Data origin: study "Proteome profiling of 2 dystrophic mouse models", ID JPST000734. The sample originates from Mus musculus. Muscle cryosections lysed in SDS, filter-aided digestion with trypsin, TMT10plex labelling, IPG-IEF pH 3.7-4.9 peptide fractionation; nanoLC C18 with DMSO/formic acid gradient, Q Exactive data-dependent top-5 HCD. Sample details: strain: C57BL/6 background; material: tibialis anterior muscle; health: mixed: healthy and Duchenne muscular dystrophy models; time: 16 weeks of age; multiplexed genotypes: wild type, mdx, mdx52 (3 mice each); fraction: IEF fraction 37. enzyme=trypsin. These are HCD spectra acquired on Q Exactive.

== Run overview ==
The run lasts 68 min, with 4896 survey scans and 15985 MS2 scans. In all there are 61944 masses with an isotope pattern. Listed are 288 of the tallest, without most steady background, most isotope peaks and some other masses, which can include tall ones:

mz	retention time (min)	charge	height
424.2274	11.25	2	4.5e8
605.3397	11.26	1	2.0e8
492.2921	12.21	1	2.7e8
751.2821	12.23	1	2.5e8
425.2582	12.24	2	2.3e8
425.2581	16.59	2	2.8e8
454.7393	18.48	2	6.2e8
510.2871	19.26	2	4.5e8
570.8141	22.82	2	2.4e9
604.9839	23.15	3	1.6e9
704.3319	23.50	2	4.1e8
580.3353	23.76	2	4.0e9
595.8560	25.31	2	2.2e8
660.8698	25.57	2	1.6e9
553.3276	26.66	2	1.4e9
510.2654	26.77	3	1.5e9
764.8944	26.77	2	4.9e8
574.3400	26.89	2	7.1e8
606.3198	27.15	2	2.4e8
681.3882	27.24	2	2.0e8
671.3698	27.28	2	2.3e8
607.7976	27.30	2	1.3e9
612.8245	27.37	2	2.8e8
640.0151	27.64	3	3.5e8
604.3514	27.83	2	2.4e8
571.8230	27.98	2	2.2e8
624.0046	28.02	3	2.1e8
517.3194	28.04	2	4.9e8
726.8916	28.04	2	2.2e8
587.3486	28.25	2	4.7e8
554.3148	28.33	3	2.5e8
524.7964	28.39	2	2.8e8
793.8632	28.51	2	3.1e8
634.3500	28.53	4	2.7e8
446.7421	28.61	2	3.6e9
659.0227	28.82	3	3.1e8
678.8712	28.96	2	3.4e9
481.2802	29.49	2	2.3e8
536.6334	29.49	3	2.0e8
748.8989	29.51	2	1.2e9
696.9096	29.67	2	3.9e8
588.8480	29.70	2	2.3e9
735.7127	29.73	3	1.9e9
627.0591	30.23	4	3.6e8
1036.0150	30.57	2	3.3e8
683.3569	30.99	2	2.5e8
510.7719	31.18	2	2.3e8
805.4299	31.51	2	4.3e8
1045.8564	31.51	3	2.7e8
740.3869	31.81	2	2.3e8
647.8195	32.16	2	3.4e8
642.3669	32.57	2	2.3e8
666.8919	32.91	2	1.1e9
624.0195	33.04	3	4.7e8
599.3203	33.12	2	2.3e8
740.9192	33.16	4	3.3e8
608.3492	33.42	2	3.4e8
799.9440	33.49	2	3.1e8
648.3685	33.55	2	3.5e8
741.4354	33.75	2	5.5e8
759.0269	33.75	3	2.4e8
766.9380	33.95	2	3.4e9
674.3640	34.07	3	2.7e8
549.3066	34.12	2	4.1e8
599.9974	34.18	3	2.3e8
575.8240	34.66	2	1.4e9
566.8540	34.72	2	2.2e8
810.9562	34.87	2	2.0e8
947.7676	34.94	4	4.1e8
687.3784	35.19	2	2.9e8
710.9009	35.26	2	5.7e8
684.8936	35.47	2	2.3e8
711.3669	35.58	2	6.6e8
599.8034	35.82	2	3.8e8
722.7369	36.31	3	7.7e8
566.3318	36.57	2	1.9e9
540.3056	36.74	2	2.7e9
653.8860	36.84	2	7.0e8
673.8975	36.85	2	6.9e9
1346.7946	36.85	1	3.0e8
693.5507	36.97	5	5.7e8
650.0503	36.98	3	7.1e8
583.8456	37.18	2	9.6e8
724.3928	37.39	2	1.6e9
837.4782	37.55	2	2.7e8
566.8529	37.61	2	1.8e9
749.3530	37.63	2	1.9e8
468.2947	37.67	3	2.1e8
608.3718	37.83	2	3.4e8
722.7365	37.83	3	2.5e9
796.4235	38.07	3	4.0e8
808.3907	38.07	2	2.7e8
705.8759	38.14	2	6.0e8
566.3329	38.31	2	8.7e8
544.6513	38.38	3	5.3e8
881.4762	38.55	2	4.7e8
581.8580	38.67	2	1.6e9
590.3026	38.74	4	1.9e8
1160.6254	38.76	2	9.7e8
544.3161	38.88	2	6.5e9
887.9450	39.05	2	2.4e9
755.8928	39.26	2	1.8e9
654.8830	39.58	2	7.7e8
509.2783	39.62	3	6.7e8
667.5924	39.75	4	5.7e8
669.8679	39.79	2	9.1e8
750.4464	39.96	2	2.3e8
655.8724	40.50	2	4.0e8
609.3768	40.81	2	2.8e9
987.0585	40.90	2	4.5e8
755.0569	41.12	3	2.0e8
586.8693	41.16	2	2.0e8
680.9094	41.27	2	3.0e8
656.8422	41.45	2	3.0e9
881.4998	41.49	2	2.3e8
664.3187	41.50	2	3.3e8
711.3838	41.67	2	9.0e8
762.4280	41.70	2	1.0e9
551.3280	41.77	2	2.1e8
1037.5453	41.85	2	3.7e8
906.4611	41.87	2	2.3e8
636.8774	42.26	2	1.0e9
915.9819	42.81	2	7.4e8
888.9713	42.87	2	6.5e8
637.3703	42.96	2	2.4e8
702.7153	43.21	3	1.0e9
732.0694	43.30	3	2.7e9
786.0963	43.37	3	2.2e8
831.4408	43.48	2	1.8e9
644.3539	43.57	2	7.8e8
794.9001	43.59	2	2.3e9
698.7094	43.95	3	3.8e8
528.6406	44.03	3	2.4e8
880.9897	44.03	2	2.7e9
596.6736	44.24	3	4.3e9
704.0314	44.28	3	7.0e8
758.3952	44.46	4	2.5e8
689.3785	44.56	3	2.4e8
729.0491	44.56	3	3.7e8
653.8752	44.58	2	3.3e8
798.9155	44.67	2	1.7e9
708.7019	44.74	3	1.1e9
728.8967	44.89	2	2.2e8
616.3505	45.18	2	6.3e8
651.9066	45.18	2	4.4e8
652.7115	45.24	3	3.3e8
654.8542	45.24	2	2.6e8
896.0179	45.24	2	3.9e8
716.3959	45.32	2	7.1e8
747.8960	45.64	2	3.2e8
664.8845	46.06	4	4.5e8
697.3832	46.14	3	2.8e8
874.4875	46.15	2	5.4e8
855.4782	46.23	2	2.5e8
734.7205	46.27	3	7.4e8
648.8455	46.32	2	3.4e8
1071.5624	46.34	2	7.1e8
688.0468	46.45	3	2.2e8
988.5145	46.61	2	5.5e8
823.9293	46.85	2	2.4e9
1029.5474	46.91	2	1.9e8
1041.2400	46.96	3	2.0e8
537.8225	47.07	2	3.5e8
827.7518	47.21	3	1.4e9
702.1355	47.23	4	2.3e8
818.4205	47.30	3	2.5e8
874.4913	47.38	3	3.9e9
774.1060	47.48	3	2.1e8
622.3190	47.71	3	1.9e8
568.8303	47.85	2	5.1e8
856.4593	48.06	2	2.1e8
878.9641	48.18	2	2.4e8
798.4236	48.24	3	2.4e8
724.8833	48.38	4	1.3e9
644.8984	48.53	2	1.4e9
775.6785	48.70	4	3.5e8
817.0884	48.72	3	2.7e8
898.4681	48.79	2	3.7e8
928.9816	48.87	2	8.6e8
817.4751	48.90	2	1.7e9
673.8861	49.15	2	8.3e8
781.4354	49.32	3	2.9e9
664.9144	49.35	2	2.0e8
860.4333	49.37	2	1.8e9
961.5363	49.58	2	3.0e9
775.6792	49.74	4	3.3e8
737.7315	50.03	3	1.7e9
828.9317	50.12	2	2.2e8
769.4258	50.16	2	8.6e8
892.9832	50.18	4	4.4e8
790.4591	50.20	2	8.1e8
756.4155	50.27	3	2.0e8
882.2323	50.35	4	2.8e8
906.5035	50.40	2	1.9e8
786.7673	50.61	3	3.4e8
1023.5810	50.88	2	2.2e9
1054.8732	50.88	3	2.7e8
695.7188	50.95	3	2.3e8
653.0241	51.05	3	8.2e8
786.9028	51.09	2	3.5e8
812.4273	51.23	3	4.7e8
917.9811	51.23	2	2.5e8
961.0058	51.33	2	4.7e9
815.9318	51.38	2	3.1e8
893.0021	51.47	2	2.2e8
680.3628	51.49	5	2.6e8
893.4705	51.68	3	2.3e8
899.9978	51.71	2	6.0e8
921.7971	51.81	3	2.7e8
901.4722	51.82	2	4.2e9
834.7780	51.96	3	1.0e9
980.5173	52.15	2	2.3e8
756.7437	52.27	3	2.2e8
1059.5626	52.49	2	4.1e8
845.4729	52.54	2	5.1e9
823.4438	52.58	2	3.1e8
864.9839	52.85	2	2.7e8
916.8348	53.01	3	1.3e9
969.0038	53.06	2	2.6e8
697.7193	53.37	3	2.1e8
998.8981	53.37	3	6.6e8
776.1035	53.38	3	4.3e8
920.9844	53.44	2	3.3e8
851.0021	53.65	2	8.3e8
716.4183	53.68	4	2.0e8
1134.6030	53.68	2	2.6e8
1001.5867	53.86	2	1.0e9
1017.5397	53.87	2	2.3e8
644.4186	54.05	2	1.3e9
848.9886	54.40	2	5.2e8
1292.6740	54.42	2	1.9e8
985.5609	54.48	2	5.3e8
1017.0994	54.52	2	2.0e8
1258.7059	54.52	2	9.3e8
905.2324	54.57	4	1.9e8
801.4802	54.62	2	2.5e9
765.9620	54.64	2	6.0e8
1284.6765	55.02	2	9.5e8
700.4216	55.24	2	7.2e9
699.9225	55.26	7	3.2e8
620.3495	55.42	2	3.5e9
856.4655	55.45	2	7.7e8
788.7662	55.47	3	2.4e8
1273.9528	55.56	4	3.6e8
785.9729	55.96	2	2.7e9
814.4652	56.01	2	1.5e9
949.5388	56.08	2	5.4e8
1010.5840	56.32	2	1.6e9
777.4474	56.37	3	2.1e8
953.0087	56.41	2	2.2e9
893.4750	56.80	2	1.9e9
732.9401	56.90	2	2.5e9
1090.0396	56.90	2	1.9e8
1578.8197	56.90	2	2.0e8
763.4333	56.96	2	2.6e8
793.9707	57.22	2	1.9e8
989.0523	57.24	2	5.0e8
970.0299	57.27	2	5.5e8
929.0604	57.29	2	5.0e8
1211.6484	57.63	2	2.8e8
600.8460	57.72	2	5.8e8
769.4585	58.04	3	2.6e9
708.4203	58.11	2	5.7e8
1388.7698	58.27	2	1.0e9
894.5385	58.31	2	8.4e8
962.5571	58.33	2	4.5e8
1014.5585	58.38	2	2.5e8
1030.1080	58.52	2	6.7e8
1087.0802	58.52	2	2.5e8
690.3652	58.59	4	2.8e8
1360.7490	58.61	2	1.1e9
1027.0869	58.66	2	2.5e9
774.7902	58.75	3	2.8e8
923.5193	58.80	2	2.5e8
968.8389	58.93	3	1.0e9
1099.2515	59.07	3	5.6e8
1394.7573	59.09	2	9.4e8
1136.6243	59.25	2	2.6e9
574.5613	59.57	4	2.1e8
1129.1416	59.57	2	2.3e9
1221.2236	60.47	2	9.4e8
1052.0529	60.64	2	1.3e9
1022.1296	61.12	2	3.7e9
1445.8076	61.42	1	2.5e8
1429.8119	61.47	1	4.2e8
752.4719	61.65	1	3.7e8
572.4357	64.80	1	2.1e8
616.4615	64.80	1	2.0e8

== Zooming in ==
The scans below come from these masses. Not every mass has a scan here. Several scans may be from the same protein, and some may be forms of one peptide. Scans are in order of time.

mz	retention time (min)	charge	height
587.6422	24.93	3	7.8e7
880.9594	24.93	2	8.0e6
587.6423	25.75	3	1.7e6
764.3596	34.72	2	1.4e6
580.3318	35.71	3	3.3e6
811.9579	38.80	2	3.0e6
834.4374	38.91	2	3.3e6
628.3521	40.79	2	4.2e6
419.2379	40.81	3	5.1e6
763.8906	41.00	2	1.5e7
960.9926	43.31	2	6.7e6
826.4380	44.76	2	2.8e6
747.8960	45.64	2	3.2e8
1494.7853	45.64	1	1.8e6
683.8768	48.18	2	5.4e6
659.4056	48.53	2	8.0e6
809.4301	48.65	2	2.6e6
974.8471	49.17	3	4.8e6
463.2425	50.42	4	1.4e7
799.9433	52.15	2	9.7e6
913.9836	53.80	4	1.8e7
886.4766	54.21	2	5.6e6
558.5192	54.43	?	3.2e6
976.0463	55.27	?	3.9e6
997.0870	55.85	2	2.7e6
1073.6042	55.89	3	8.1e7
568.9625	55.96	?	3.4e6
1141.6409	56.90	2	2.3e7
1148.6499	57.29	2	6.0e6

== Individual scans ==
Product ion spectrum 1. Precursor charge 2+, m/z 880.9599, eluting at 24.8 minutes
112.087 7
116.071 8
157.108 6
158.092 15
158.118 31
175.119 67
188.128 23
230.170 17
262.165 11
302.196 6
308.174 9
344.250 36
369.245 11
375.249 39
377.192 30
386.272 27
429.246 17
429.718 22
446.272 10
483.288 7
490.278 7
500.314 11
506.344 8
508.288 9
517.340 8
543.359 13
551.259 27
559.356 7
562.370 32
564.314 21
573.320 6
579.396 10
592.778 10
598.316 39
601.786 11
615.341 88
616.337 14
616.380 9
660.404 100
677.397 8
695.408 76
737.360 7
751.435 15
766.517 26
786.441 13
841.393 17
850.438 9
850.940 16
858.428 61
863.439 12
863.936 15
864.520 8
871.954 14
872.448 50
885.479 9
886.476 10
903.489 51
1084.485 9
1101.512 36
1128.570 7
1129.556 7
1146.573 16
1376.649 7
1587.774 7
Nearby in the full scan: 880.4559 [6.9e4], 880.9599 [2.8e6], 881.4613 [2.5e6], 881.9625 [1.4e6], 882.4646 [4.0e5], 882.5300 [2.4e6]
Fragment matches: 175.119: y1+, 446.272: y4+, 559.356: y5+, 660.404: y6+, 903.489: y8+, 1146.573: y10+, 386.272: b1+, 500.314: b2+, 615.341: b3+, 858.428: b5+, 1101.512: b7+, 551.259: b7++, 601.786: b8++, 737.360: b11++, 157.108: y1-H2O+, 158.092: y1-NH3+, 429.246: y4-NH3+, 885.479: y8-H2O+, 1128.570: y10-H2O+, 1129.556: y10-NH3+, 483.288: b2-NH3+, 598.316: b3-NH3+, 841.393: b5-NH3+, 1084.485: b7-NH3+, 592.778: b8-H2O++, 871.954: precursor-H2O++, 872.448: precursor-NH3++, 112.087: imm. R-NH3, 230.170: cleaved tag
Possible sequences: {"(tmt)-RNDQDQDTITGLR": "high"}
Protein: Nebulin (Neb, A0A571BF58)

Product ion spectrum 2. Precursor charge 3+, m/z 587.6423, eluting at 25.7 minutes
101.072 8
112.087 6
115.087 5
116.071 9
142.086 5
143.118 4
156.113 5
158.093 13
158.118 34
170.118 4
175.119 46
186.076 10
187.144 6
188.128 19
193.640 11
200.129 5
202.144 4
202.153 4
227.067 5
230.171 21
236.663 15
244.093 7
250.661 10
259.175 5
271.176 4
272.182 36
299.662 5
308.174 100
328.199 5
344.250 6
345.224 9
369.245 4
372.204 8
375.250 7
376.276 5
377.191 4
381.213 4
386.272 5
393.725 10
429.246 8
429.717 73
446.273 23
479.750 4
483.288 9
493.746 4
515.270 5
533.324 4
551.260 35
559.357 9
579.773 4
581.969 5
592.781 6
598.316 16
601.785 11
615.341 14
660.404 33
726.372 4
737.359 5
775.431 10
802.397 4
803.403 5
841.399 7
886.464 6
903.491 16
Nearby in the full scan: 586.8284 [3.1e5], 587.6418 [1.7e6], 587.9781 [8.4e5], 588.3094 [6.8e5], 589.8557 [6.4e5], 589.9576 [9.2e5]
The same neutral mass as scan 1, in a different charge state. Shared peaks include scan 1's b7++, b8++, b11++, y1+, y4+, y5+, y6+ and y8+.
Fragment matches: 175.119: y1+, 345.224: y3+, 446.273: y4+, 559.357: y5+, 660.404: y6+, 775.431: y7+, 903.491: y8+, 386.272: b1+, 193.640: b1++, 250.661: b2++, 615.341: b3+, 308.174: b3++, 372.204: b4++, 429.717: b5++, 493.746: b6++, 551.260: b7++, 601.785: b8++, 737.359: b11++, 158.093: y1-NH3+, 271.176: y2-NH3+, 328.199: y3-NH3+, 429.246: y4-NH3+, 886.464: y8-NH3+, 483.288: b2-NH3+, 598.316: b3-NH3+, 299.662: b3-NH3++, 726.372: b4-NH3+, 841.399: b5-NH3+, 592.781: b8-H2O++, 581.969: precursor-NH3+++, 244.093: DQ internal, 101.072: imm. Q, 112.087: imm. R-NH3, 230.171: cleaved tag
Possible sequences: {"(tmt)-RNDQDQDTITGLR": "high"}
Protein: Nebulin (Neb, A0A571BF58)

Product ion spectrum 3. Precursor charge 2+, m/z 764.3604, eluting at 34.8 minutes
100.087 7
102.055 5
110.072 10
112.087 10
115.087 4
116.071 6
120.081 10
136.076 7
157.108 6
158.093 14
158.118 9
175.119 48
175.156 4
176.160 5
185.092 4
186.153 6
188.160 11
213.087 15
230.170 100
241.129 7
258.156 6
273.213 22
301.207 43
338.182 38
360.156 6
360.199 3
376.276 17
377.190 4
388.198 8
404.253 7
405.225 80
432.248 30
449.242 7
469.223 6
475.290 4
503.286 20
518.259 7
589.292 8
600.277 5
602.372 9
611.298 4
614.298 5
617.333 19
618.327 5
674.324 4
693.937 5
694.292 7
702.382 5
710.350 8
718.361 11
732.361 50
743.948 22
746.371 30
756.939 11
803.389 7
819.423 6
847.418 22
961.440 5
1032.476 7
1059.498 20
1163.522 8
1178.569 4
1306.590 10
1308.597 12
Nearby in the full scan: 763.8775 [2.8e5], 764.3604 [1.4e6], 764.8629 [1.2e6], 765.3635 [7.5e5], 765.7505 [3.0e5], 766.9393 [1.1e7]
Fragment matches: 175.119: y1+, 469.223: y3+, 301.207: b1+, 432.248: b2+, 503.286: b3+, 617.333: b4+, 746.371: b5+, 847.418: b6+, 1059.498: b8+, 157.108: y1-H2O+, 158.093: y1-NH3+, 258.156: y2-CH4SO+, 405.225: y3-CH4SO+, 961.440: y8-CH4SO+, 1032.476: y9-CH4SO+, 1163.522: y10-CH4SO+, 273.213: a1+, 404.253: a2+, 475.290: a3+, 819.423: a6+, 732.361: precursor-CH4SO++, 360.156: PDF internal, 102.055: imm. E, 112.087: imm. R-NH3, 120.081: imm. F, 230.170: cleaved tag
Possible sequences: {"(tmt)-AMANETPDFM(ox)R": "high"}
Protein: Nebulin (Neb, A0A571BF58)

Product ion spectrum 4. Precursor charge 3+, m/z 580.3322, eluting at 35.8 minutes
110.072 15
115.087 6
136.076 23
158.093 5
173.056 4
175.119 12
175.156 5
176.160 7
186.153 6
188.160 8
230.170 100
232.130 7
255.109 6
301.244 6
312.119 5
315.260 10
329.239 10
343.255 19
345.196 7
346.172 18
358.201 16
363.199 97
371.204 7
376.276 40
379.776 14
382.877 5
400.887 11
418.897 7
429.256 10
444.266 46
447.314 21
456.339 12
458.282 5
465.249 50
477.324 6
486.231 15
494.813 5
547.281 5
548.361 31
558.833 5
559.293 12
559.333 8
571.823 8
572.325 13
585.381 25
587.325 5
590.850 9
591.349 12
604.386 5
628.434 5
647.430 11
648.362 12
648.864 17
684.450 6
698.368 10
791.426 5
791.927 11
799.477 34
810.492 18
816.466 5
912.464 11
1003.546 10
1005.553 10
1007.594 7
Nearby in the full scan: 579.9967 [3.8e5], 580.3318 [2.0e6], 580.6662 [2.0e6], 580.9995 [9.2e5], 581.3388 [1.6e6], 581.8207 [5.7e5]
Fragment matches: 376.276: y1+, 447.314: y2+, 548.361: y3+, 647.430: y4+, 810.492: y5+, 590.850: y8++, 648.362: y9++, 329.239: b1+, 444.266: b2+, 559.293: b3+, 358.201: b4++, 465.249: b6++, 698.368: b4-NH3+, 912.464: b6-NH3+, 301.244: a1+, 371.204: DRV internal, 486.231: DDRV internal, 136.076: imm. Y, 230.170: cleaved tag, 591.349: y8++ isotope, 648.864: y9++ isotope
Possible sequences: {"(tmt)-VDDRVDYVTAK(tmt)": "high"}
Protein: Nebulin (Neb, A0A571BF58)

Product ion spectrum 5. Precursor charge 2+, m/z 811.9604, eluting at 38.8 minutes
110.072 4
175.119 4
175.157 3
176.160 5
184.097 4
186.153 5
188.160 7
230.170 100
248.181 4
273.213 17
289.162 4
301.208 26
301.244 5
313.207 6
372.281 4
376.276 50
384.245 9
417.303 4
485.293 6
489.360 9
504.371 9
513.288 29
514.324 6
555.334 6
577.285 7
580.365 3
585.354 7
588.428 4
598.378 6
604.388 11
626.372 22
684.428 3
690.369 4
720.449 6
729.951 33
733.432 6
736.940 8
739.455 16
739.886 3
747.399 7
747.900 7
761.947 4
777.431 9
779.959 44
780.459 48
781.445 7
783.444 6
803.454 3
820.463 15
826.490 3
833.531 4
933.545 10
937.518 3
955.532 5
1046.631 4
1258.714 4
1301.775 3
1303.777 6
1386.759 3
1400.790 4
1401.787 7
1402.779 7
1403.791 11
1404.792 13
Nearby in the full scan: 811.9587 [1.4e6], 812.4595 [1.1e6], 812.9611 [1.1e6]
Fragment matches: 376.276: y1+, 604.388: y2+, 733.432: y3+, 820.463: y4+, 933.545: y5+, 1046.631: y6+, 301.208: b1+, 577.285: b3+, 690.369: b4+, 803.454: b5+, 1258.714: y8-CH4SO+, 384.245: b2-CH4SO+, 513.288: b3-CH4SO+, 626.372: b4-CH4SO+, 739.455: b5-CH4SO+, 826.490: b6-CH4SO+, 955.532: b7-CH4SO+, 273.213: a1+, 779.959: precursor-CH4SO++, 230.170: cleaved tag, 780.459: precursor-CH4SO++ isotope
Possible sequences: {"(tmt)-AM(ox)EIISEK(succ)K(tmt)": "fairly high"}
Protein: Nebulin (Neb, A0A571BF58)

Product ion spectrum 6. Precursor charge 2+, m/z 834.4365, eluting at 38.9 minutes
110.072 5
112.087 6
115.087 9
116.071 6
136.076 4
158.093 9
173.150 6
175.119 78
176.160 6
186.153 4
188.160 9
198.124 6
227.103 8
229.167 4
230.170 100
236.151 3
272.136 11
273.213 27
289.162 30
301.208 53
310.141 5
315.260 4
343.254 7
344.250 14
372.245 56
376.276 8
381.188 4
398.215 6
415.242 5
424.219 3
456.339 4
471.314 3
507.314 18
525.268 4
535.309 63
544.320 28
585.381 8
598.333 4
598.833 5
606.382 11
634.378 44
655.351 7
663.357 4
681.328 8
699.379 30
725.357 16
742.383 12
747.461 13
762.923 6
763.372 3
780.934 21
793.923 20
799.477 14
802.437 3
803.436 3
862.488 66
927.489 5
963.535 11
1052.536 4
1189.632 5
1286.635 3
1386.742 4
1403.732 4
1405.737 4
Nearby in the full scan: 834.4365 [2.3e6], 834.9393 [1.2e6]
Fragment matches: 175.119: y1+, 301.208: b1+, 372.245: b2+, 535.309: b3+, 634.378: b4+, 747.461: b5+, 862.488: b6+, 963.535: b7+, 1189.632: b9+, 158.093: y1-NH3+, 273.213: a1+, 344.250: a2+, 507.314: a3+, 606.382: a4+, 227.103: PE internal, 112.087: imm. R-NH3, 136.076: imm. Y, 230.170: cleaved tag
Possible sequences: {"(tmt)-AAYVLDTPEM(ox)RR picked at isotope +1": "fairly high"}
Protein: Nebulin (Neb, A0A571BF58)

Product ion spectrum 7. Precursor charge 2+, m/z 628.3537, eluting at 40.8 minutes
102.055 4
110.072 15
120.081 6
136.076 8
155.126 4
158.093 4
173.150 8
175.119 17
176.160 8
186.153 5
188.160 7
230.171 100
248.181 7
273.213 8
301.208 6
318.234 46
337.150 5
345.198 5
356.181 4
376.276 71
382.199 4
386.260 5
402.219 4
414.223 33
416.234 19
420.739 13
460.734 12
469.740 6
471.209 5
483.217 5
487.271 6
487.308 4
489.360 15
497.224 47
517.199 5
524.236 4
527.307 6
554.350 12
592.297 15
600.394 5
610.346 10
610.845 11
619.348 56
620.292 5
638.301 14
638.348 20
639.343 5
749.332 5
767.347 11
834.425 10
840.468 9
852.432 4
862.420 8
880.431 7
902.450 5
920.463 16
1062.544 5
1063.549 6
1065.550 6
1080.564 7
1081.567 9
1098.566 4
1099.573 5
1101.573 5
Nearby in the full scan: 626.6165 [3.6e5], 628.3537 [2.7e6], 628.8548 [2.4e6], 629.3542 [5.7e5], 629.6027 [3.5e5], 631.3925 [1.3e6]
Fragment matches: 376.276: y1+, 489.360: y2+, 840.468: y5+, 420.739: y5++, 301.208: b1+, 416.234: b2+, 487.271: b3+, 767.347: b5+, 880.431: b6+, 469.740: y6-NH3++, 749.332: b5-H2O+, 862.420: b6-H2O+, 273.213: a1+, 852.432: a6+, 619.348: precursor-H2O++, 230.171: cleaved tag
Possible sequences: {"(tmt)-ADAIEIK(tmt) with a calcium ion in place of two protons (+37.947 Da); the site is not settled": "fairly high"}
Protein: Nebulin (Neb, A0A571BF58)

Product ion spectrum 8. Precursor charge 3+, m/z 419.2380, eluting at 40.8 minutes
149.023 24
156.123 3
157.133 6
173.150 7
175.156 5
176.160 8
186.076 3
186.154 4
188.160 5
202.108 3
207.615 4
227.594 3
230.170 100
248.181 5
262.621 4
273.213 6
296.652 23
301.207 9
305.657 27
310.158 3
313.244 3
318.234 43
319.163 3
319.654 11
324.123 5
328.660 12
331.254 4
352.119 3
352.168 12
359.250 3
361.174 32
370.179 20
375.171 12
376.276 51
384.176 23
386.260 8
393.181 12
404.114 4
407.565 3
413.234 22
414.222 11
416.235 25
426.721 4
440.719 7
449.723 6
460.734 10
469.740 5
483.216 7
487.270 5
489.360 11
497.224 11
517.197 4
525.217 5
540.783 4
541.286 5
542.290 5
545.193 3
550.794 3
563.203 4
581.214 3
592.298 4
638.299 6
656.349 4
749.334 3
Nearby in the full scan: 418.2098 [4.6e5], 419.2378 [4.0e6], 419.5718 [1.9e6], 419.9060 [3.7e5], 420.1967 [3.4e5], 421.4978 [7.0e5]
The same neutral mass as scan 7, at another charge and at about the same time. The peaks in common include scan 7's b1+, b2+, b3+, y1+ and y2+.
Fragment matches: 376.276: y1+, 489.360: y2+, 656.349: y3+, 301.207: b1+, 416.235: b2+, 487.270: b3+, 359.250: y1-NH3+, 469.740: y6-NH3++, 749.334: b5-H2O+, 273.213: a1+, 413.234: precursor-H2O+++, 352.119: AIE(ca) internal, 230.170: cleaved tag
Possible sequences: {"(tmt)-ADAIEIK(tmt), carrying a calcium ion in place of two protons (+37.947 Da) at an undetermined site": "fairly high"}
Protein: Nebulin (Neb, A0A571BF58)

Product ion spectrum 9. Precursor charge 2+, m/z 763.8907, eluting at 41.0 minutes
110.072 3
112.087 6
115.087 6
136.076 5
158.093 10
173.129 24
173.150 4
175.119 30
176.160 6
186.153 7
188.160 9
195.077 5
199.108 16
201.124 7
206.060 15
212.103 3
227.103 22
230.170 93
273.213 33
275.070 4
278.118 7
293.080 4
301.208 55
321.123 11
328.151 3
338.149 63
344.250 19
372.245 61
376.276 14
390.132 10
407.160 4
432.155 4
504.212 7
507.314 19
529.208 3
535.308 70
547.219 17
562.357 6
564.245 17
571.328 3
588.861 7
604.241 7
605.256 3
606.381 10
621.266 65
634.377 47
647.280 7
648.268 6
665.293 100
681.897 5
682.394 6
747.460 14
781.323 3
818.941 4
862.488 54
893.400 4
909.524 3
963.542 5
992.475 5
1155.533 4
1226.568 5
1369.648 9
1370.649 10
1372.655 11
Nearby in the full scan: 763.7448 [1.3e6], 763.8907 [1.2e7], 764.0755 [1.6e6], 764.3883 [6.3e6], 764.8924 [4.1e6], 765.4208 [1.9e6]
Fragment matches: 175.119: y1+, 338.149: y2+, 564.245: y4+, 665.293: y5+, 893.400: y7+, 992.475: y8+, 1155.533: y9+, 1226.568: y10+, 301.208: b1+, 372.245: b2+, 535.308: b3+, 634.377: b4+, 747.460: b5+, 862.488: b6+, 963.542: b7+, 158.093: y1-NH3+, 321.123: y2-NH3+, 547.219: y4-NH3+, 647.280: y5-H2O+, 648.268: y5-NH3+, 273.213: a1+, 344.250: a2+, 507.314: a3+, 606.381: a4+, 199.108: TP internal, 227.103: PE internal, 275.070: EM(diox)-H2O internal, 293.080: EM(diox) internal, 328.151: TPE internal, 390.132: PEM(diox) internal, 112.087: imm. R-NH3, 136.076: imm. Y, 230.170: cleaved tag
Possible sequences: {"(tmt)-AAYVLDTPEM(diox)R": "fairly high"}
Protein: Nebulin (Neb, A0A571BF58)

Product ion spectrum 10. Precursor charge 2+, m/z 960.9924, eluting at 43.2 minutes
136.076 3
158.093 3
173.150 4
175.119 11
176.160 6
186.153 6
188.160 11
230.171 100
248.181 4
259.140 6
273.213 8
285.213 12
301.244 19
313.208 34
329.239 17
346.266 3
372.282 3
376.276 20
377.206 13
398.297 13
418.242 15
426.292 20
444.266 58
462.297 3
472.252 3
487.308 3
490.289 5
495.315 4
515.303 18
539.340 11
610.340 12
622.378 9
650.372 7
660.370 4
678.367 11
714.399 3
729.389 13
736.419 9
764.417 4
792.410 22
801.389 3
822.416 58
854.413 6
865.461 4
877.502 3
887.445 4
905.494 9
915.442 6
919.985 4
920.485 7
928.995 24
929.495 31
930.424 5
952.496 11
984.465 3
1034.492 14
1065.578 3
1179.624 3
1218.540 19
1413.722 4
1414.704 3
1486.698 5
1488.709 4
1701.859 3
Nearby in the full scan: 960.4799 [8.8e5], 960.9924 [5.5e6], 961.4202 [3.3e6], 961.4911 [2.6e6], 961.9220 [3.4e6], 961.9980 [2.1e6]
Fragment matches: 376.276: y1+, 539.340: y2+, 329.239: b1+, 444.266: b2+, 515.303: b3+, 678.367: b4+, 792.410: b5+, 905.494: b6+, 622.378: y3-CH4SO+, 736.419: y4-CH4SO+, 865.461: y5-CH4SO+, 952.496: y6-CH4SO+, 1065.578: y7-CH4SO+, 1179.624: y8-CH4SO+, 1413.722: y10-CH4SO+, 301.244: a1+, 487.308: a3+, 650.372: a4+, 764.417: a5+, 877.502: a6+, 928.995: precursor-CH4SO++, 136.076: imm. Y, 230.171: cleaved tag, 929.495: precursor-CH4SO++ isotope
Possible sequences: {"(tmt)-VN(deam)AYNISENM(ox)YK(tmt)": "high"}
Protein: Nebulin (Neb, A0A571BF58)

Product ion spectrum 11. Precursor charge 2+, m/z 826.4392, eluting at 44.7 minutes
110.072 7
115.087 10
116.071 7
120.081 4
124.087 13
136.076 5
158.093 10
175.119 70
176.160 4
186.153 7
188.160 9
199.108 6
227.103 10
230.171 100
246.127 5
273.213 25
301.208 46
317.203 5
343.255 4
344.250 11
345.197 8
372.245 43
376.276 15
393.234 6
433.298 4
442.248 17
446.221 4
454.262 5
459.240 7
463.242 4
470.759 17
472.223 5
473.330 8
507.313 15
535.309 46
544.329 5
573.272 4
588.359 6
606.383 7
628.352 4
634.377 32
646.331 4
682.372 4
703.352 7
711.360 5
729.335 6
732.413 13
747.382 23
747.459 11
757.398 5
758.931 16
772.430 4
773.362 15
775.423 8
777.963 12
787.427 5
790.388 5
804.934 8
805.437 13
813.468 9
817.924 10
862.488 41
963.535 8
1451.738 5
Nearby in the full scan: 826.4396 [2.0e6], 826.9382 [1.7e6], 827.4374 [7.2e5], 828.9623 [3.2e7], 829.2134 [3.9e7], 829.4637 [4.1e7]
Relative to scan 9, the neutral mass is about 125.10 Da heavier. Shared peaks include that scan's b1+, b2+, b3+, b4+, b5+, b6+, b7+ and y1+. Moved by the same mass: scan 9's y2+ to 463.242 (y3+ here), y5+ to 790.388 (y6+ here).
Fragment matches: 175.119: y1+, 463.242: y3+, 790.388: y6+, 301.208: b1+, 372.245: b2+, 535.309: b3+, 634.377: b4+, 747.459: b5+, 862.488: b6+, 963.535: b7+, 158.093: y1-NH3+, 446.221: y3-NH3+, 773.362: y6-NH3+, 273.213: a1+, 344.250: a2+, 507.313: a3+, 606.383: a4+, 817.924: precursor-NH3++, 199.108: TP internal, 227.103: PE internal, 136.076: imm. Y, 230.171: cleaved tag
Possible sequences: {"(tmt)-AAYVLDTPEMR(cit)R": "fairly high"}
Protein: Nebulin (Neb, A0A571BF58)

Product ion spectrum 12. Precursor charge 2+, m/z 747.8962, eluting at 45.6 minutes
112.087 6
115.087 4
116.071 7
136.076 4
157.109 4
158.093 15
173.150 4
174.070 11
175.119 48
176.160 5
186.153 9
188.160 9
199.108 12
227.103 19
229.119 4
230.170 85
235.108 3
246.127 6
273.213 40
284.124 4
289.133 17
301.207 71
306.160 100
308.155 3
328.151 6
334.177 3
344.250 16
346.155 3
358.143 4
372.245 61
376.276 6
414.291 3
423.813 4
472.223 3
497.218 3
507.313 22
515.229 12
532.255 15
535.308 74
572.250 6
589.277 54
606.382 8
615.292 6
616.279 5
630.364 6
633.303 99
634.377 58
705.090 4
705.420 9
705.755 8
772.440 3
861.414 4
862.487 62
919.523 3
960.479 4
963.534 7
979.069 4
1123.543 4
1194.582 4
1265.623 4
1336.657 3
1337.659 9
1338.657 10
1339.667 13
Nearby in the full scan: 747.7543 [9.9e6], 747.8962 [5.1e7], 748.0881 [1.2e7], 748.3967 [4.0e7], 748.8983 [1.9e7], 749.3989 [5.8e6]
Against scan 9, this peptide measures about 31.99 Da lighter. Recurring here: that scan's b1+, b2+, b3+, b4+, b6+, b7+ and y1+. Moved by the same mass: that scan's y2+ to 306.160, y4+ to 532.255, y5+ to 633.303, y7+ to 861.414, y8+ to 960.479.
Fragment matches: 175.119: y1+, 306.160: y2+, 532.255: y4+, 633.303: y5+, 861.414: y7+, 960.479: y8+, 1123.543: y9+, 1194.582: y10+, 301.207: b1+, 372.245: b2+, 535.308: b3+, 634.377: b4+, 862.487: b6+, 963.534: b7+, 157.109: y1-H2O+, 158.093: y1-NH3+, 289.133: y2-NH3+, 515.229: y4-NH3+, 615.292: y5-H2O+, 616.279: y5-NH3+, 589.277: y10-NH3++, 273.213: a1+, 344.250: a2+, 507.313: a3+, 606.382: a4+, 199.108: TP internal, 227.103: PE internal, 229.119: LD internal, 235.108: AY internal, 328.151: TPE internal, 334.177: AYV internal, 358.143: PEM internal, 112.087: imm. R-NH3, 136.076: imm. Y, 230.170: cleaved tag
Possible sequences: {"(tmt)-AAYVLDTPEMR": "high"}
Protein: Nebulin (Neb, A0A571BF58)

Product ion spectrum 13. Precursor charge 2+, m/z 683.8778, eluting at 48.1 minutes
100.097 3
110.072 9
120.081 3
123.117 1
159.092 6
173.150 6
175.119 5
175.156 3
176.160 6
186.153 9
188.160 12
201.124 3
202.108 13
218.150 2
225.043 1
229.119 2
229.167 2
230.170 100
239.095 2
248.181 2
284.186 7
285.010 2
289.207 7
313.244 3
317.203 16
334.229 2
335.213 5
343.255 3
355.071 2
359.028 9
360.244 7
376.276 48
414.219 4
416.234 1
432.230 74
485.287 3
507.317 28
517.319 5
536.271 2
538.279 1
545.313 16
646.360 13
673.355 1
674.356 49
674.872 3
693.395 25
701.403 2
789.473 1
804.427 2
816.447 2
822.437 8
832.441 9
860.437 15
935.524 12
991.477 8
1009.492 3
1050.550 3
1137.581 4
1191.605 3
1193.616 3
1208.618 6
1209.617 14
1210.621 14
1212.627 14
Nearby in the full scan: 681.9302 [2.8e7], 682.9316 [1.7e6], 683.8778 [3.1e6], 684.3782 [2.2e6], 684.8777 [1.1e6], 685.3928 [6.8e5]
Fragment matches: 376.276: y1+, 507.317: y2+, 693.395: y3+, 822.437: y4+, 935.524: y5+, 1050.550: y6+, 317.203: b1+, 432.230: b2+, 545.313: b3+, 674.356: b4+, 860.437: b5+, 991.477: b6+, 804.427: y4-H2O+, 414.219: b2-H2O+, 289.207: a1+, 517.319: a3+, 646.360: a4+, 832.441: a5+, 674.872: precursor-H2O++, 201.124: DL-CO internal, 229.119: DL internal, 159.092: imm. W, 230.170: cleaved tag
Possible sequences: {"(tmt)-SDLEWMK(tmt)": "high"}
Protein: Nebulin (Neb, A0A571BF58)

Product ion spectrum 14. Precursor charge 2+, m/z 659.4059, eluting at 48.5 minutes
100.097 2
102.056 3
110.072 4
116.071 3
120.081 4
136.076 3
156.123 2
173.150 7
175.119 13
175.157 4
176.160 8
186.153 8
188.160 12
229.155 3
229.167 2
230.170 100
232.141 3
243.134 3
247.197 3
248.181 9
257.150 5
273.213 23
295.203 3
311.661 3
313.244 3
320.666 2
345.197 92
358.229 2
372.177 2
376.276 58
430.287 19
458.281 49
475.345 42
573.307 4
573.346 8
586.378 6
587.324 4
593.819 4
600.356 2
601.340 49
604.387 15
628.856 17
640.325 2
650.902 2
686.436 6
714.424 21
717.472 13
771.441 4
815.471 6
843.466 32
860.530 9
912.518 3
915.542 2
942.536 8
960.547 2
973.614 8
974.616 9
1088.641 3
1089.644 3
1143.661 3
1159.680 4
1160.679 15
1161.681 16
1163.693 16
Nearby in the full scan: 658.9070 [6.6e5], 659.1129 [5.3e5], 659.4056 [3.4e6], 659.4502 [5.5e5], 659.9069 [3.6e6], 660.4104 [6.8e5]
Fragment matches: 376.276: y1+, 475.345: y2+, 604.387: y3+, 717.472: y4+, 860.530: y5+, 973.614: y6+, 345.197: b1+, 458.281: b2+, 601.340: b3+, 714.424: b4+, 843.466: b5+, 942.536: b6+, 586.378: y3-H2O+, 430.287: a2+, 573.346: a3+, 815.471: a5+, 229.155: LE(me)-CO internal, 243.134: LE internal, 257.150: LE(me) internal, 102.056: imm. E, 230.170: cleaved tag, 974.616: y6+ isotope
Possible sequences: {"(tmt)-DLE(me)LEVK(tmt)": "fairly high"}
Protein: Nebulin (Neb, A0A571BF58)

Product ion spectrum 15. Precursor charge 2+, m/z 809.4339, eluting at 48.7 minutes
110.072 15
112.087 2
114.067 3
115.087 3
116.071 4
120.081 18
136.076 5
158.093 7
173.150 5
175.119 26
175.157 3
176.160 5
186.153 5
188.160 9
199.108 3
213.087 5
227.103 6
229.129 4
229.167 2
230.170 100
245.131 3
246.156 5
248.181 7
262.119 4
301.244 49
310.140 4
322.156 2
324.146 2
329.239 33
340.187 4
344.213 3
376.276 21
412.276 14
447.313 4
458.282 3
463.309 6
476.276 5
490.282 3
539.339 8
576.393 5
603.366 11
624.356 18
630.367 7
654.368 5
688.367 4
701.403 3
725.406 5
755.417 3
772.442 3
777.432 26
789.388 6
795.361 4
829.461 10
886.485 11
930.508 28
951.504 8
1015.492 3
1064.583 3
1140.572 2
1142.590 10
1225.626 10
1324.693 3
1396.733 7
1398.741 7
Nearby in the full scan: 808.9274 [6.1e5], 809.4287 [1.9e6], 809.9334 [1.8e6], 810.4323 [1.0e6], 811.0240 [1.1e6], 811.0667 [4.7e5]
Fragment matches: 175.119: y1+, 246.156: y2+, 490.282: y4+, 603.366: y5+, 829.461: y7+, 930.508: y8+, 1142.590: y10+, 329.239: b1+, 476.276: b2+, 1015.492: b7+, 158.093: y1-NH3+, 229.129: y2-NH3+, 1225.626: y11-CH4SO+, 412.276: b2-CH4SO+, 624.356: b4-CH4SO+, 725.406: b5-CH4SO+, 951.504: b7-CH4SO+, 1064.583: b8-CH4SO+, 301.244: a1+, 777.432: precursor-CH4SO++, 340.187: PEI internal, 112.087: imm. R-NH3, 230.170: cleaved tag
Possible sequences: {"(tmt)-VM(ox)PDTPEIMLAR": "high"}
Protein: Nebulin (Neb, A0A571BF58)

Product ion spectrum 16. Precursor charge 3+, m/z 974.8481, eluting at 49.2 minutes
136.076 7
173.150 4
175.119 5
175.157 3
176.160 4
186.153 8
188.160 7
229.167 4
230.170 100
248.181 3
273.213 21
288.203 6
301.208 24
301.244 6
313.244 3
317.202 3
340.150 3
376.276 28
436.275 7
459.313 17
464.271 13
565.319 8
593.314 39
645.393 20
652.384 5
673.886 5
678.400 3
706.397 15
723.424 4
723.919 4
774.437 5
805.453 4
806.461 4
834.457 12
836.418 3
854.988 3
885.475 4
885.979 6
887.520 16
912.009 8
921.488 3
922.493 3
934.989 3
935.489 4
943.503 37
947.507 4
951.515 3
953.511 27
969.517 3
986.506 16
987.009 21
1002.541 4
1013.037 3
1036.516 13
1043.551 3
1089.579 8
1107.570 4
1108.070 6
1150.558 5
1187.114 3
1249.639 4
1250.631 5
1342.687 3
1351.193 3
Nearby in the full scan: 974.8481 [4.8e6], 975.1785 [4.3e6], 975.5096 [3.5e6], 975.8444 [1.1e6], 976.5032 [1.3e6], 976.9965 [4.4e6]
Fragment matches: 376.276: y1+, 951.515: y5+, 301.208: b1+, 464.271: b2+, 593.314: b3+, 706.397: b4+, 834.457: b5+, 921.488: b6+, 1036.516: b7+, 1150.558: b8+, 885.475: b11++, 986.506: b13++, 1107.570: b15++, 459.313: y2-CH4SO+, 645.393: y3-CH4SO+, 774.437: y4-CH4SO+, 887.520: y5-CH4SO+, 1002.541: y6-CH4SO+, 1089.579: y7-CH4SO+, 935.489: y11-NH3++, 273.213: a1+, 436.275: a2+, 565.319: a3+, 678.400: a4+, 806.461: a5+, 953.511: precursor-CH4SO+++, 136.076: imm. Y, 230.170: cleaved tag, 885.979: b11++ isotope, 922.493: b6+ isotope, 987.009: b13++ isotope, 1108.070: b15++ isotope
Possible sequences: {"(tmt)-AYELQSDNVYK(tmt)SDLEWM(ox)K(tmt)": "high"}
Protein: Nebulin (Neb, A0A571BF58)

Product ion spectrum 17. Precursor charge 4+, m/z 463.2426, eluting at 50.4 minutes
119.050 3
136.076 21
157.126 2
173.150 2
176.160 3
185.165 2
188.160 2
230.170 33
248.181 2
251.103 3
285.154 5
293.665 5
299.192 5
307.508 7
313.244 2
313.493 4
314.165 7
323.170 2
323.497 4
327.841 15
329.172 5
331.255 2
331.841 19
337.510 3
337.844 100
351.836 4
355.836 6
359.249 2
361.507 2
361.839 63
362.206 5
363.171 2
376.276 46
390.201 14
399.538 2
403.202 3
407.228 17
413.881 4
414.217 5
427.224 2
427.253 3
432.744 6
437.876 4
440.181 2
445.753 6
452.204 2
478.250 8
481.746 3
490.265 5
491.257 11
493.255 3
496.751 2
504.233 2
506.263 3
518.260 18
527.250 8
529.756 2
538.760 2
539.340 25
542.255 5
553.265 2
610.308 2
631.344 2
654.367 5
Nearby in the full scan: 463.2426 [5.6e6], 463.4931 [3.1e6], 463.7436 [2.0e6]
Fragment matches: 376.276: y1+, 539.340: y2+, 403.202: y4++, 504.233: y6++, 610.308: y8++, 390.201: b1+, 518.260: b2+, 631.344: b3+, 359.249: y1-NH3+, 452.204: y5-NH3++, 362.206: a1+, 490.265: a2+, 136.076: imm. Y, 230.170: cleaved tag
Possible sequences: {"(tmt)-C(cam)QILVSDIDYK(tmt) plus a calcium ion in place of two protons (+37.947 Da), site not determined": "fairly high"}
Protein: Nebulin (Neb, A0A571BF58)

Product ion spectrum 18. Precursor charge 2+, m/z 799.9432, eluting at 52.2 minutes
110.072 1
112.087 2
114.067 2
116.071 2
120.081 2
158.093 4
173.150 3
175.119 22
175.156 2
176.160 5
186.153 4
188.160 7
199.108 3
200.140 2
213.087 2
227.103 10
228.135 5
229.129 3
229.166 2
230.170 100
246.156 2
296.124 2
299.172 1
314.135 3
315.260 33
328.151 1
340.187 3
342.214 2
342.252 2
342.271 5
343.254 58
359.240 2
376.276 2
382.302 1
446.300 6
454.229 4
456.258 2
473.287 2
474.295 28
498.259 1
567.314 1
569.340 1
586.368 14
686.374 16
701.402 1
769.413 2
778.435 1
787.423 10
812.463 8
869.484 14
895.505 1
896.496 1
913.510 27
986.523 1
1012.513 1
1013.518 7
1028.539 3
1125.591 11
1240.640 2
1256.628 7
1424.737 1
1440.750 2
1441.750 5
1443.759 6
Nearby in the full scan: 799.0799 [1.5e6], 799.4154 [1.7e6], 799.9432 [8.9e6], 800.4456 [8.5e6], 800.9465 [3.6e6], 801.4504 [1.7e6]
Fragment matches: 175.119: y1+, 246.156: y2+, 359.240: y3+, 473.287: y4+, 586.368: y5+, 812.463: y7+, 913.510: y8+, 1028.539: y9+, 1125.591: y10+, 1256.628: y11+, 343.254: b1+, 474.295: b2+, 686.374: b4+, 787.423: b5+, 1013.518: b7+, 1240.640: b9+, 158.093: y1-NH3+, 229.129: y2-NH3+, 342.214: y3-NH3+, 456.258: y4-NH3+, 569.340: y5-NH3+, 895.505: y8-H2O+, 769.413: b5-H2O+, 315.260: a1+, 446.300: a2+, 199.108: TP internal, 200.140: IN-CO internal, 213.087: PD internal, 227.103: PE internal, 228.135: IN internal, 296.124: PDT-H2O internal, 299.172: NLA internal, 314.135: PDT internal, 328.151: TPE internal, 340.187: PEI internal, 454.229: PEIN internal, 567.314: PEINL internal, 112.087: imm. R-NH3, 230.170: cleaved tag
Possible sequences: {"(tmt)-IMPDTPEINLAR": "high"}
Protein: Nebulin (Neb, A0A571BF58)

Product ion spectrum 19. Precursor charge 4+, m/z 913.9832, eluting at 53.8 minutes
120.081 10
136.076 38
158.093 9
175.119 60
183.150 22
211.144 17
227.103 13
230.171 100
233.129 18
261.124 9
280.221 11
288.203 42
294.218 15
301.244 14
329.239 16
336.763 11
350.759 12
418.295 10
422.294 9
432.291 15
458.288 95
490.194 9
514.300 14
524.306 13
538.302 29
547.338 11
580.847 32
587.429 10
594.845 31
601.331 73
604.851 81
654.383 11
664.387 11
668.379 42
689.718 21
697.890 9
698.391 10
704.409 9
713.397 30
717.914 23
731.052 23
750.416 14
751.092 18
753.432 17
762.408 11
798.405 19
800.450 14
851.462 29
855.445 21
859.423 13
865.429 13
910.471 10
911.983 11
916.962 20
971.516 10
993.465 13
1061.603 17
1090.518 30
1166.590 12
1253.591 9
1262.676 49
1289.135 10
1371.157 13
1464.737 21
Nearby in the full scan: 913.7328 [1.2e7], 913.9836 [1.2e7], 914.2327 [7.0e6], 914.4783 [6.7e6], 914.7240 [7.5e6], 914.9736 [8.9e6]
Fragment matches: 175.119: y1+, 288.203: y2+, 514.300: y4+, 601.331: y5+, 993.465: y8+, 1090.518: y9+, 1253.591: y10+, 971.516: y14++, 587.429: b1+, 294.218: b1++, 350.759: b2++, 432.291: b3++, 547.338: b5++, 604.851: b6++, 697.890: b7++, 762.408: b8++, 855.445: b10++, 689.718: b11+++, 713.397: b12+++, 751.092: b13+++, 158.093: y1-NH3+, 490.194: PYND internal, 120.081: imm. F, 136.076: imm. Y, 230.171: cleaved tag, 698.391: b7++ isotope
Possible sequences: {"(tmt)-K(tmt)LYTEDWEADK(tmt)ALFYPYNDSPELR picked at isotope +2": "high"}
Protein: Nebulin (Neb, A0A571BF58)

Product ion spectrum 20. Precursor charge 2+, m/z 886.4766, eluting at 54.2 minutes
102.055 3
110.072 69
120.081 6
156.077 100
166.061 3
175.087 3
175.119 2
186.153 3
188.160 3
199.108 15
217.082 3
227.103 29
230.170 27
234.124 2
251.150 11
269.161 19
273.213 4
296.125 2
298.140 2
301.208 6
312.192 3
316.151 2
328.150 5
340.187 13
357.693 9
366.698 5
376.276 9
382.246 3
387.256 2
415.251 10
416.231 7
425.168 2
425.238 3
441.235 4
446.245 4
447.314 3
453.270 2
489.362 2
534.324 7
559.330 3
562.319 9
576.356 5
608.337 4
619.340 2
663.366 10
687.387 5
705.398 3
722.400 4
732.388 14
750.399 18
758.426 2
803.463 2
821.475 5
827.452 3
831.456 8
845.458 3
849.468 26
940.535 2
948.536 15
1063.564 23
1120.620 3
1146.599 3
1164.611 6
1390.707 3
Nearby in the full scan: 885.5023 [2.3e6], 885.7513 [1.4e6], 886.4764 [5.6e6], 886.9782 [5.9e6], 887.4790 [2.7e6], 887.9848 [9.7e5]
Fragment matches: 156.077: y1+, 269.161: y2+, 382.246: y3+, 608.337: y5+, 301.208: b1+, 415.251: b2+, 562.319: b3+, 663.366: b4+, 750.399: b5+, 849.468: b6+, 948.536: b7+, 1063.564: b8+, 1164.611: b9+, 1390.707: b11+, 251.150: y2-H2O+, 732.388: b5-H2O+, 831.456: b6-H2O+, 1146.599: b9-H2O+, 273.213: a1+, 387.256: a2+, 534.324: a3+, 722.400: a5+, 821.475: a6+, 199.108: TP internal, 217.082: DT internal, 227.103: PE internal, 298.140: VDT-H2O internal, 316.151: VDT internal, 328.150: TPE internal, 340.187: PEI internal, 441.235: TPEI internal, 453.270: PEII internal, 102.055: imm. E, 110.072: imm. H, 120.081: imm. F, 230.170: cleaved tag
Possible sequences: {"(tmt)-ANFTSVVDTPEIIH": "high"}
Protein: Nebulin (Neb, A0A571BF58)

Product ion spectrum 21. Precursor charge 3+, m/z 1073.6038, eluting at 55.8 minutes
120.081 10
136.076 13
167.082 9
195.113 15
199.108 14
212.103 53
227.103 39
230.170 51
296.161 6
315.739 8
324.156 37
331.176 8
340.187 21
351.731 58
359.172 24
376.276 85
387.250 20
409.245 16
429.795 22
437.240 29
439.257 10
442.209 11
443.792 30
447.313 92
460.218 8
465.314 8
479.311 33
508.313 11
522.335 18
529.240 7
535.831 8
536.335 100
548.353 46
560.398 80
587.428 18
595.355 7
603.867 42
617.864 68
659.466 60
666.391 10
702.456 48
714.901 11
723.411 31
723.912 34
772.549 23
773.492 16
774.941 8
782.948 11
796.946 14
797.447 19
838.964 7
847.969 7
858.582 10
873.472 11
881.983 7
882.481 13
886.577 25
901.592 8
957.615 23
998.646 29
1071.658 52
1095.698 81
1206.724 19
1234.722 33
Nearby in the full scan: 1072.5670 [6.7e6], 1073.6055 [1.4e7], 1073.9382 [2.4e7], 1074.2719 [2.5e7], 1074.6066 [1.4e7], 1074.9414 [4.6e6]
Fragment matches: 376.276: y1+, 447.313: y2+, 560.398: y3+, 659.466: y4+, 772.549: y5+, 901.592: y6+, 998.646: y7+, 1095.698: y8+, 548.353: y8++, 587.428: b1+, 702.456: b2+, 351.731: b2++, 773.492: b3+, 387.250: b3++, 886.577: b4+, 443.792: b4++, 957.615: b5+, 479.311: b5++, 1071.658: b6+, 536.335: b6++, 1234.722: b7+, 617.864: b7++, 666.391: b8++, 723.411: b9++, 796.946: b10++, 714.901: b9-NH3++, 838.964: b11-NH3++, 881.983: b12-H2O++, 882.481: b12-NH3++, 858.582: a4+, 1206.724: a7+, 195.113: PP internal, 199.108: PE-CO internal, 212.103: PN internal, 227.103: PE internal, 324.156: PPE internal, 340.187: PEI internal, 359.172: PNF internal, 437.240: PPEI internal, 439.257: PEIV internal, 460.218: PNFT internal, 120.081: imm. F, 136.076: imm. Y, 230.170: cleaved tag, 723.912: b9++ isotope, 797.447: b10++ isotope
Possible sequences: {"(tmt)-K(tmt)DALANYPNFTSVEDPPEIVLAK(tmt)": "high"}
Protein: Nebulin (Neb, A0A571BF58)

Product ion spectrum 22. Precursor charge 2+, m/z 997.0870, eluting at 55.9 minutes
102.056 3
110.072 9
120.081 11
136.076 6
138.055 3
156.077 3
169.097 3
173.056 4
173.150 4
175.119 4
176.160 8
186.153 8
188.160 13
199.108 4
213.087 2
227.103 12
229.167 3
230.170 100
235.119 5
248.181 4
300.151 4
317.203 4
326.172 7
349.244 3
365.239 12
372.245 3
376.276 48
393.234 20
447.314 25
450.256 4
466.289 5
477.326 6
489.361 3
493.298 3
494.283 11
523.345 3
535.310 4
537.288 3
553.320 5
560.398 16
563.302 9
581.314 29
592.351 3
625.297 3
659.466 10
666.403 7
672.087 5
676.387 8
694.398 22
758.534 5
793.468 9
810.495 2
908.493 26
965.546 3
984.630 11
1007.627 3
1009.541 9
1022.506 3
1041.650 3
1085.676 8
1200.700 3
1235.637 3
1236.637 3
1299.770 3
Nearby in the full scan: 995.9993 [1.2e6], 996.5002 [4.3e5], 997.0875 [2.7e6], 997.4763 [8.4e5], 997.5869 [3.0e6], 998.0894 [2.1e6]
Fragment matches: 376.276: y1+, 447.314: y2+, 560.398: y3+, 659.466: y4+, 758.534: y5+, 984.630: y7+, 1085.676: y8+, 1200.700: y9+, 1299.770: y10+, 393.234: b1+, 494.283: b2+, 581.314: b3+, 694.398: b4+, 793.468: b5+, 908.493: b6+, 1009.541: b7+, 1235.637: b9+, 563.302: b3-H2O+, 676.387: b4-H2O+, 365.239: a1+, 466.289: a2+, 553.320: a3+, 666.403: a4+, 199.108: TP internal, 227.103: PE internal, 326.172: PEV internal, 102.056: imm. E, 136.076: imm. Y, 230.170: cleaved tag, 1236.637: b9+ isotope
Possible sequences: {"(tmt)-YTSIVDTPEVVLAK(tmt)": "high"}
Protein: Nebulin (Neb, A0A571BF58)

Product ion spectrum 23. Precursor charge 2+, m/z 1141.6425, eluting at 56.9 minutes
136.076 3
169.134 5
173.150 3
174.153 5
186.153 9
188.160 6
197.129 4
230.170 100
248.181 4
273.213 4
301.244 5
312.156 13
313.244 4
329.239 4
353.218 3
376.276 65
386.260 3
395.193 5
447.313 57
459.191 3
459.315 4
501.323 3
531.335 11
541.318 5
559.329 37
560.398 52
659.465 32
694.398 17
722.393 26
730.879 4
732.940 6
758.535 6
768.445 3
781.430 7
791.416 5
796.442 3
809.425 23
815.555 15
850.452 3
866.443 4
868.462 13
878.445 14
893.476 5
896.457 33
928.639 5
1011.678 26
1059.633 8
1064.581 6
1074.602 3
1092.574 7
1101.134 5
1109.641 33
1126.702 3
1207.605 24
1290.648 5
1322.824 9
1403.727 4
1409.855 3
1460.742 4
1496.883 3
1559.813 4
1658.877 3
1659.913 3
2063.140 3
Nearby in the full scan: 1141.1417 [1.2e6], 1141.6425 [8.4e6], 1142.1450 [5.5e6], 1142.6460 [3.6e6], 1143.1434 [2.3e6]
Fragment matches: 376.276: y1+, 447.313: y2+, 560.398: y3+, 659.465: y4+, 758.535: y5+, 815.555: y6+, 928.639: y7+, 559.329: b2+, 722.393: b3+, 809.425: b4+, 896.457: b5+, 1092.574: b7+, 1207.605: b8+, 1011.678: y8-CH4SO+, 1126.702: y9-CH4SO+, 1322.824: y11-CH4SO+, 1409.855: y12-CH4SO+, 1496.883: y13-CH4SO+, 541.318: b2-H2O+, 791.416: b4-H2O+, 878.445: b5-H2O+, 1290.648: b9-CH4SO+, 1403.727: b10-CH4SO+, 1460.742: b11-CH4SO+, 1559.813: b12-CH4SO+, 1658.877: b13-CH4SO+, 531.335: a2+, 694.398: a3+, 781.430: a4+, 868.462: a5+, 1064.581: a7+, 1109.641: precursor-CH4SO++, 169.134: PV-CO internal, 197.129: PV internal, 312.156: PVD internal, 459.191: PVDM(ox) internal, 136.076: imm. Y, 230.170: cleaved tag
Possible sequences: {"(tmt)-TK(succ)YSSPVDM(ox)LGVVLAK(tmt)": "fairly high"}
Protein: Nebulin (Neb, A0A571BF58)

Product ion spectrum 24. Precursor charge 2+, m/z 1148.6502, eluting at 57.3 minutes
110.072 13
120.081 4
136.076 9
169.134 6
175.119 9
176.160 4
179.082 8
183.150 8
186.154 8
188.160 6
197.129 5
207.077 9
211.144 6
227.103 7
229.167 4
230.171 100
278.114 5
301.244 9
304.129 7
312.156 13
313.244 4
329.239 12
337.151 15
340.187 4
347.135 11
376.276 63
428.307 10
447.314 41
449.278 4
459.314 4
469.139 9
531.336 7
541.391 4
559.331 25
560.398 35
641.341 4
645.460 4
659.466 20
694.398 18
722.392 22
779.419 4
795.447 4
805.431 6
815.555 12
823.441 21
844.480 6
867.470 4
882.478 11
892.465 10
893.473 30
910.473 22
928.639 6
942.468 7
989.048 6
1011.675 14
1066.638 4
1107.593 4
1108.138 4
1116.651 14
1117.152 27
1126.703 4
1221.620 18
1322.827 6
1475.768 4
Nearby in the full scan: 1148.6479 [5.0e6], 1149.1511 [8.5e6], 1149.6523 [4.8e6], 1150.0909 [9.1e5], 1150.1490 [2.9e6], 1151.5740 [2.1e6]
Fragment matches: 376.276: y1+, 447.314: y2+, 560.398: y3+, 659.466: y4+, 815.555: y6+, 928.639: y7+, 559.331: b2+, 722.392: b3+, 823.441: b4+, 910.473: b5+, 1221.620: b8+, 1011.675: y8-CH4SO+, 1126.703: y9-CH4SO+, 1322.827: y11-CH4SO+, 805.431: b4-H2O+, 892.465: b5-H2O+, 531.336: a2+, 694.398: a3+, 795.447: a4+, 882.478: a5+, 1116.651: precursor-CH4SO++, 169.134: PV-CO internal, 197.129: PV internal, 312.156: PVD internal, 136.076: imm. Y, 230.171: cleaved tag, 1117.152: precursor-CH4SO++ isotope
Possible sequences: {"(tmt)-TK(succ)YTSPVDM(ox)LGVVLAK(tmt)": "fairly high"}
Protein: Nebulin (Neb, A0A571BF58)

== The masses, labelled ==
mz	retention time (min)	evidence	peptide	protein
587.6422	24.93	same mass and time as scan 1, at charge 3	(tmt)-RNDQDQDTITGLR	Neb
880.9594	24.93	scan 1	(tmt)-RNDQDQDTITGLR	Neb
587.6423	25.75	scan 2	(tmt)-RNDQDQDTITGLR	Neb
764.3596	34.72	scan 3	(tmt)-AMANETPDFM(ox)R	Neb
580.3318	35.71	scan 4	(tmt)-VDDRVDYVTAK(tmt)	Neb
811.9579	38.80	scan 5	(tmt)-AM(ox)EIISEK(succ)K(tmt)	Neb
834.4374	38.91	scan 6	(tmt)-AAYVLDTPEM(ox)RR picked at isotope +1	Neb
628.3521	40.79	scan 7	(tmt)-ADAIEIK(tmt), carrying a calcium ion in place of two protons (+37.947 Da) at an undetermined site	Neb
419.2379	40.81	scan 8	(tmt)-ADAIEIK(tmt) and a calcium ion in place of two protons (+37.947 Da), position not fixed by the fragments	Neb
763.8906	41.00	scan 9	(tmt)-AAYVLDTPEM(diox)R	Neb
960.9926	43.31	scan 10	(tmt)-VN(deam)AYNISENM(ox)YK(tmt)	Neb
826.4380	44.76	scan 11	(tmt)-AAYVLDTPEMR(cit)R	Neb
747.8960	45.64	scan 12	(tmt)-AAYVLDTPEMR	Neb
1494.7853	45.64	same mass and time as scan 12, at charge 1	(tmt)-AAYVLDTPEMR	Neb
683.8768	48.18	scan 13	(tmt)-SDLEWMK(tmt)	Neb
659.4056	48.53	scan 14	(tmt)-DLE(me)LEVK(tmt)	Neb
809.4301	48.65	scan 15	(tmt)-VM(ox)PDTPEIMLAR	Neb
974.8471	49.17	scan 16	(tmt)-AYELQSDNVYK(tmt)SDLEWM(ox)K(tmt)	Neb
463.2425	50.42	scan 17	(tmt)-C(cam)QILVSDIDYK(tmt) plus a calcium ion in place of two protons (+37.947 Da), site not determined	Neb
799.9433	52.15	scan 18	(tmt)-IMPDTPEINLAR	Neb
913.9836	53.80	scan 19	(tmt)-K(tmt)LYTEDWEADK(tmt)ALFYPYNDSPELR picked at isotope +2	Neb
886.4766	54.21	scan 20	(tmt)-ANFTSVVDTPEIIH	Neb
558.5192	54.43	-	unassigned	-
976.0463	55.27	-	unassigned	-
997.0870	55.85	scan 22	(tmt)-YTSIVDTPEVVLAK(tmt)	Neb
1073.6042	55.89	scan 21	(tmt)-K(tmt)DALANYPNFTSVEDPPEIVLAK(tmt)	Neb
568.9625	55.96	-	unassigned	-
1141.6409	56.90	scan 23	(tmt)-TK(succ)YSSPVDM(ox)LGVVLAK(tmt)	Neb
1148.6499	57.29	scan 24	(tmt)-TK(succ)YTSPVDM(ox)LGVVLAK(tmt)	Neb

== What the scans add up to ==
- Scans 1, 2, 3, 4, 5, 6, 7, 8, 9, 10, 11, 12, 13, 14, 15, 16, 17, 18, 19, 20, 21, 22, 23 and 24: 20 peptides of Nebulin (Neb, A0A571BF58). These scans cover residues 200-223, 1037-1048, 1946-1954, 2350-2365, 2593-2608, 3096-3106, 3217-3228, 4227-4233, 4342-4359, 4638-4651, 4675-4686, 4883-4893, 5115-5137, 6773-6779, 6785-6795, 6817-6830, 7266-7277 and 7339-7351 of its 7523 residues.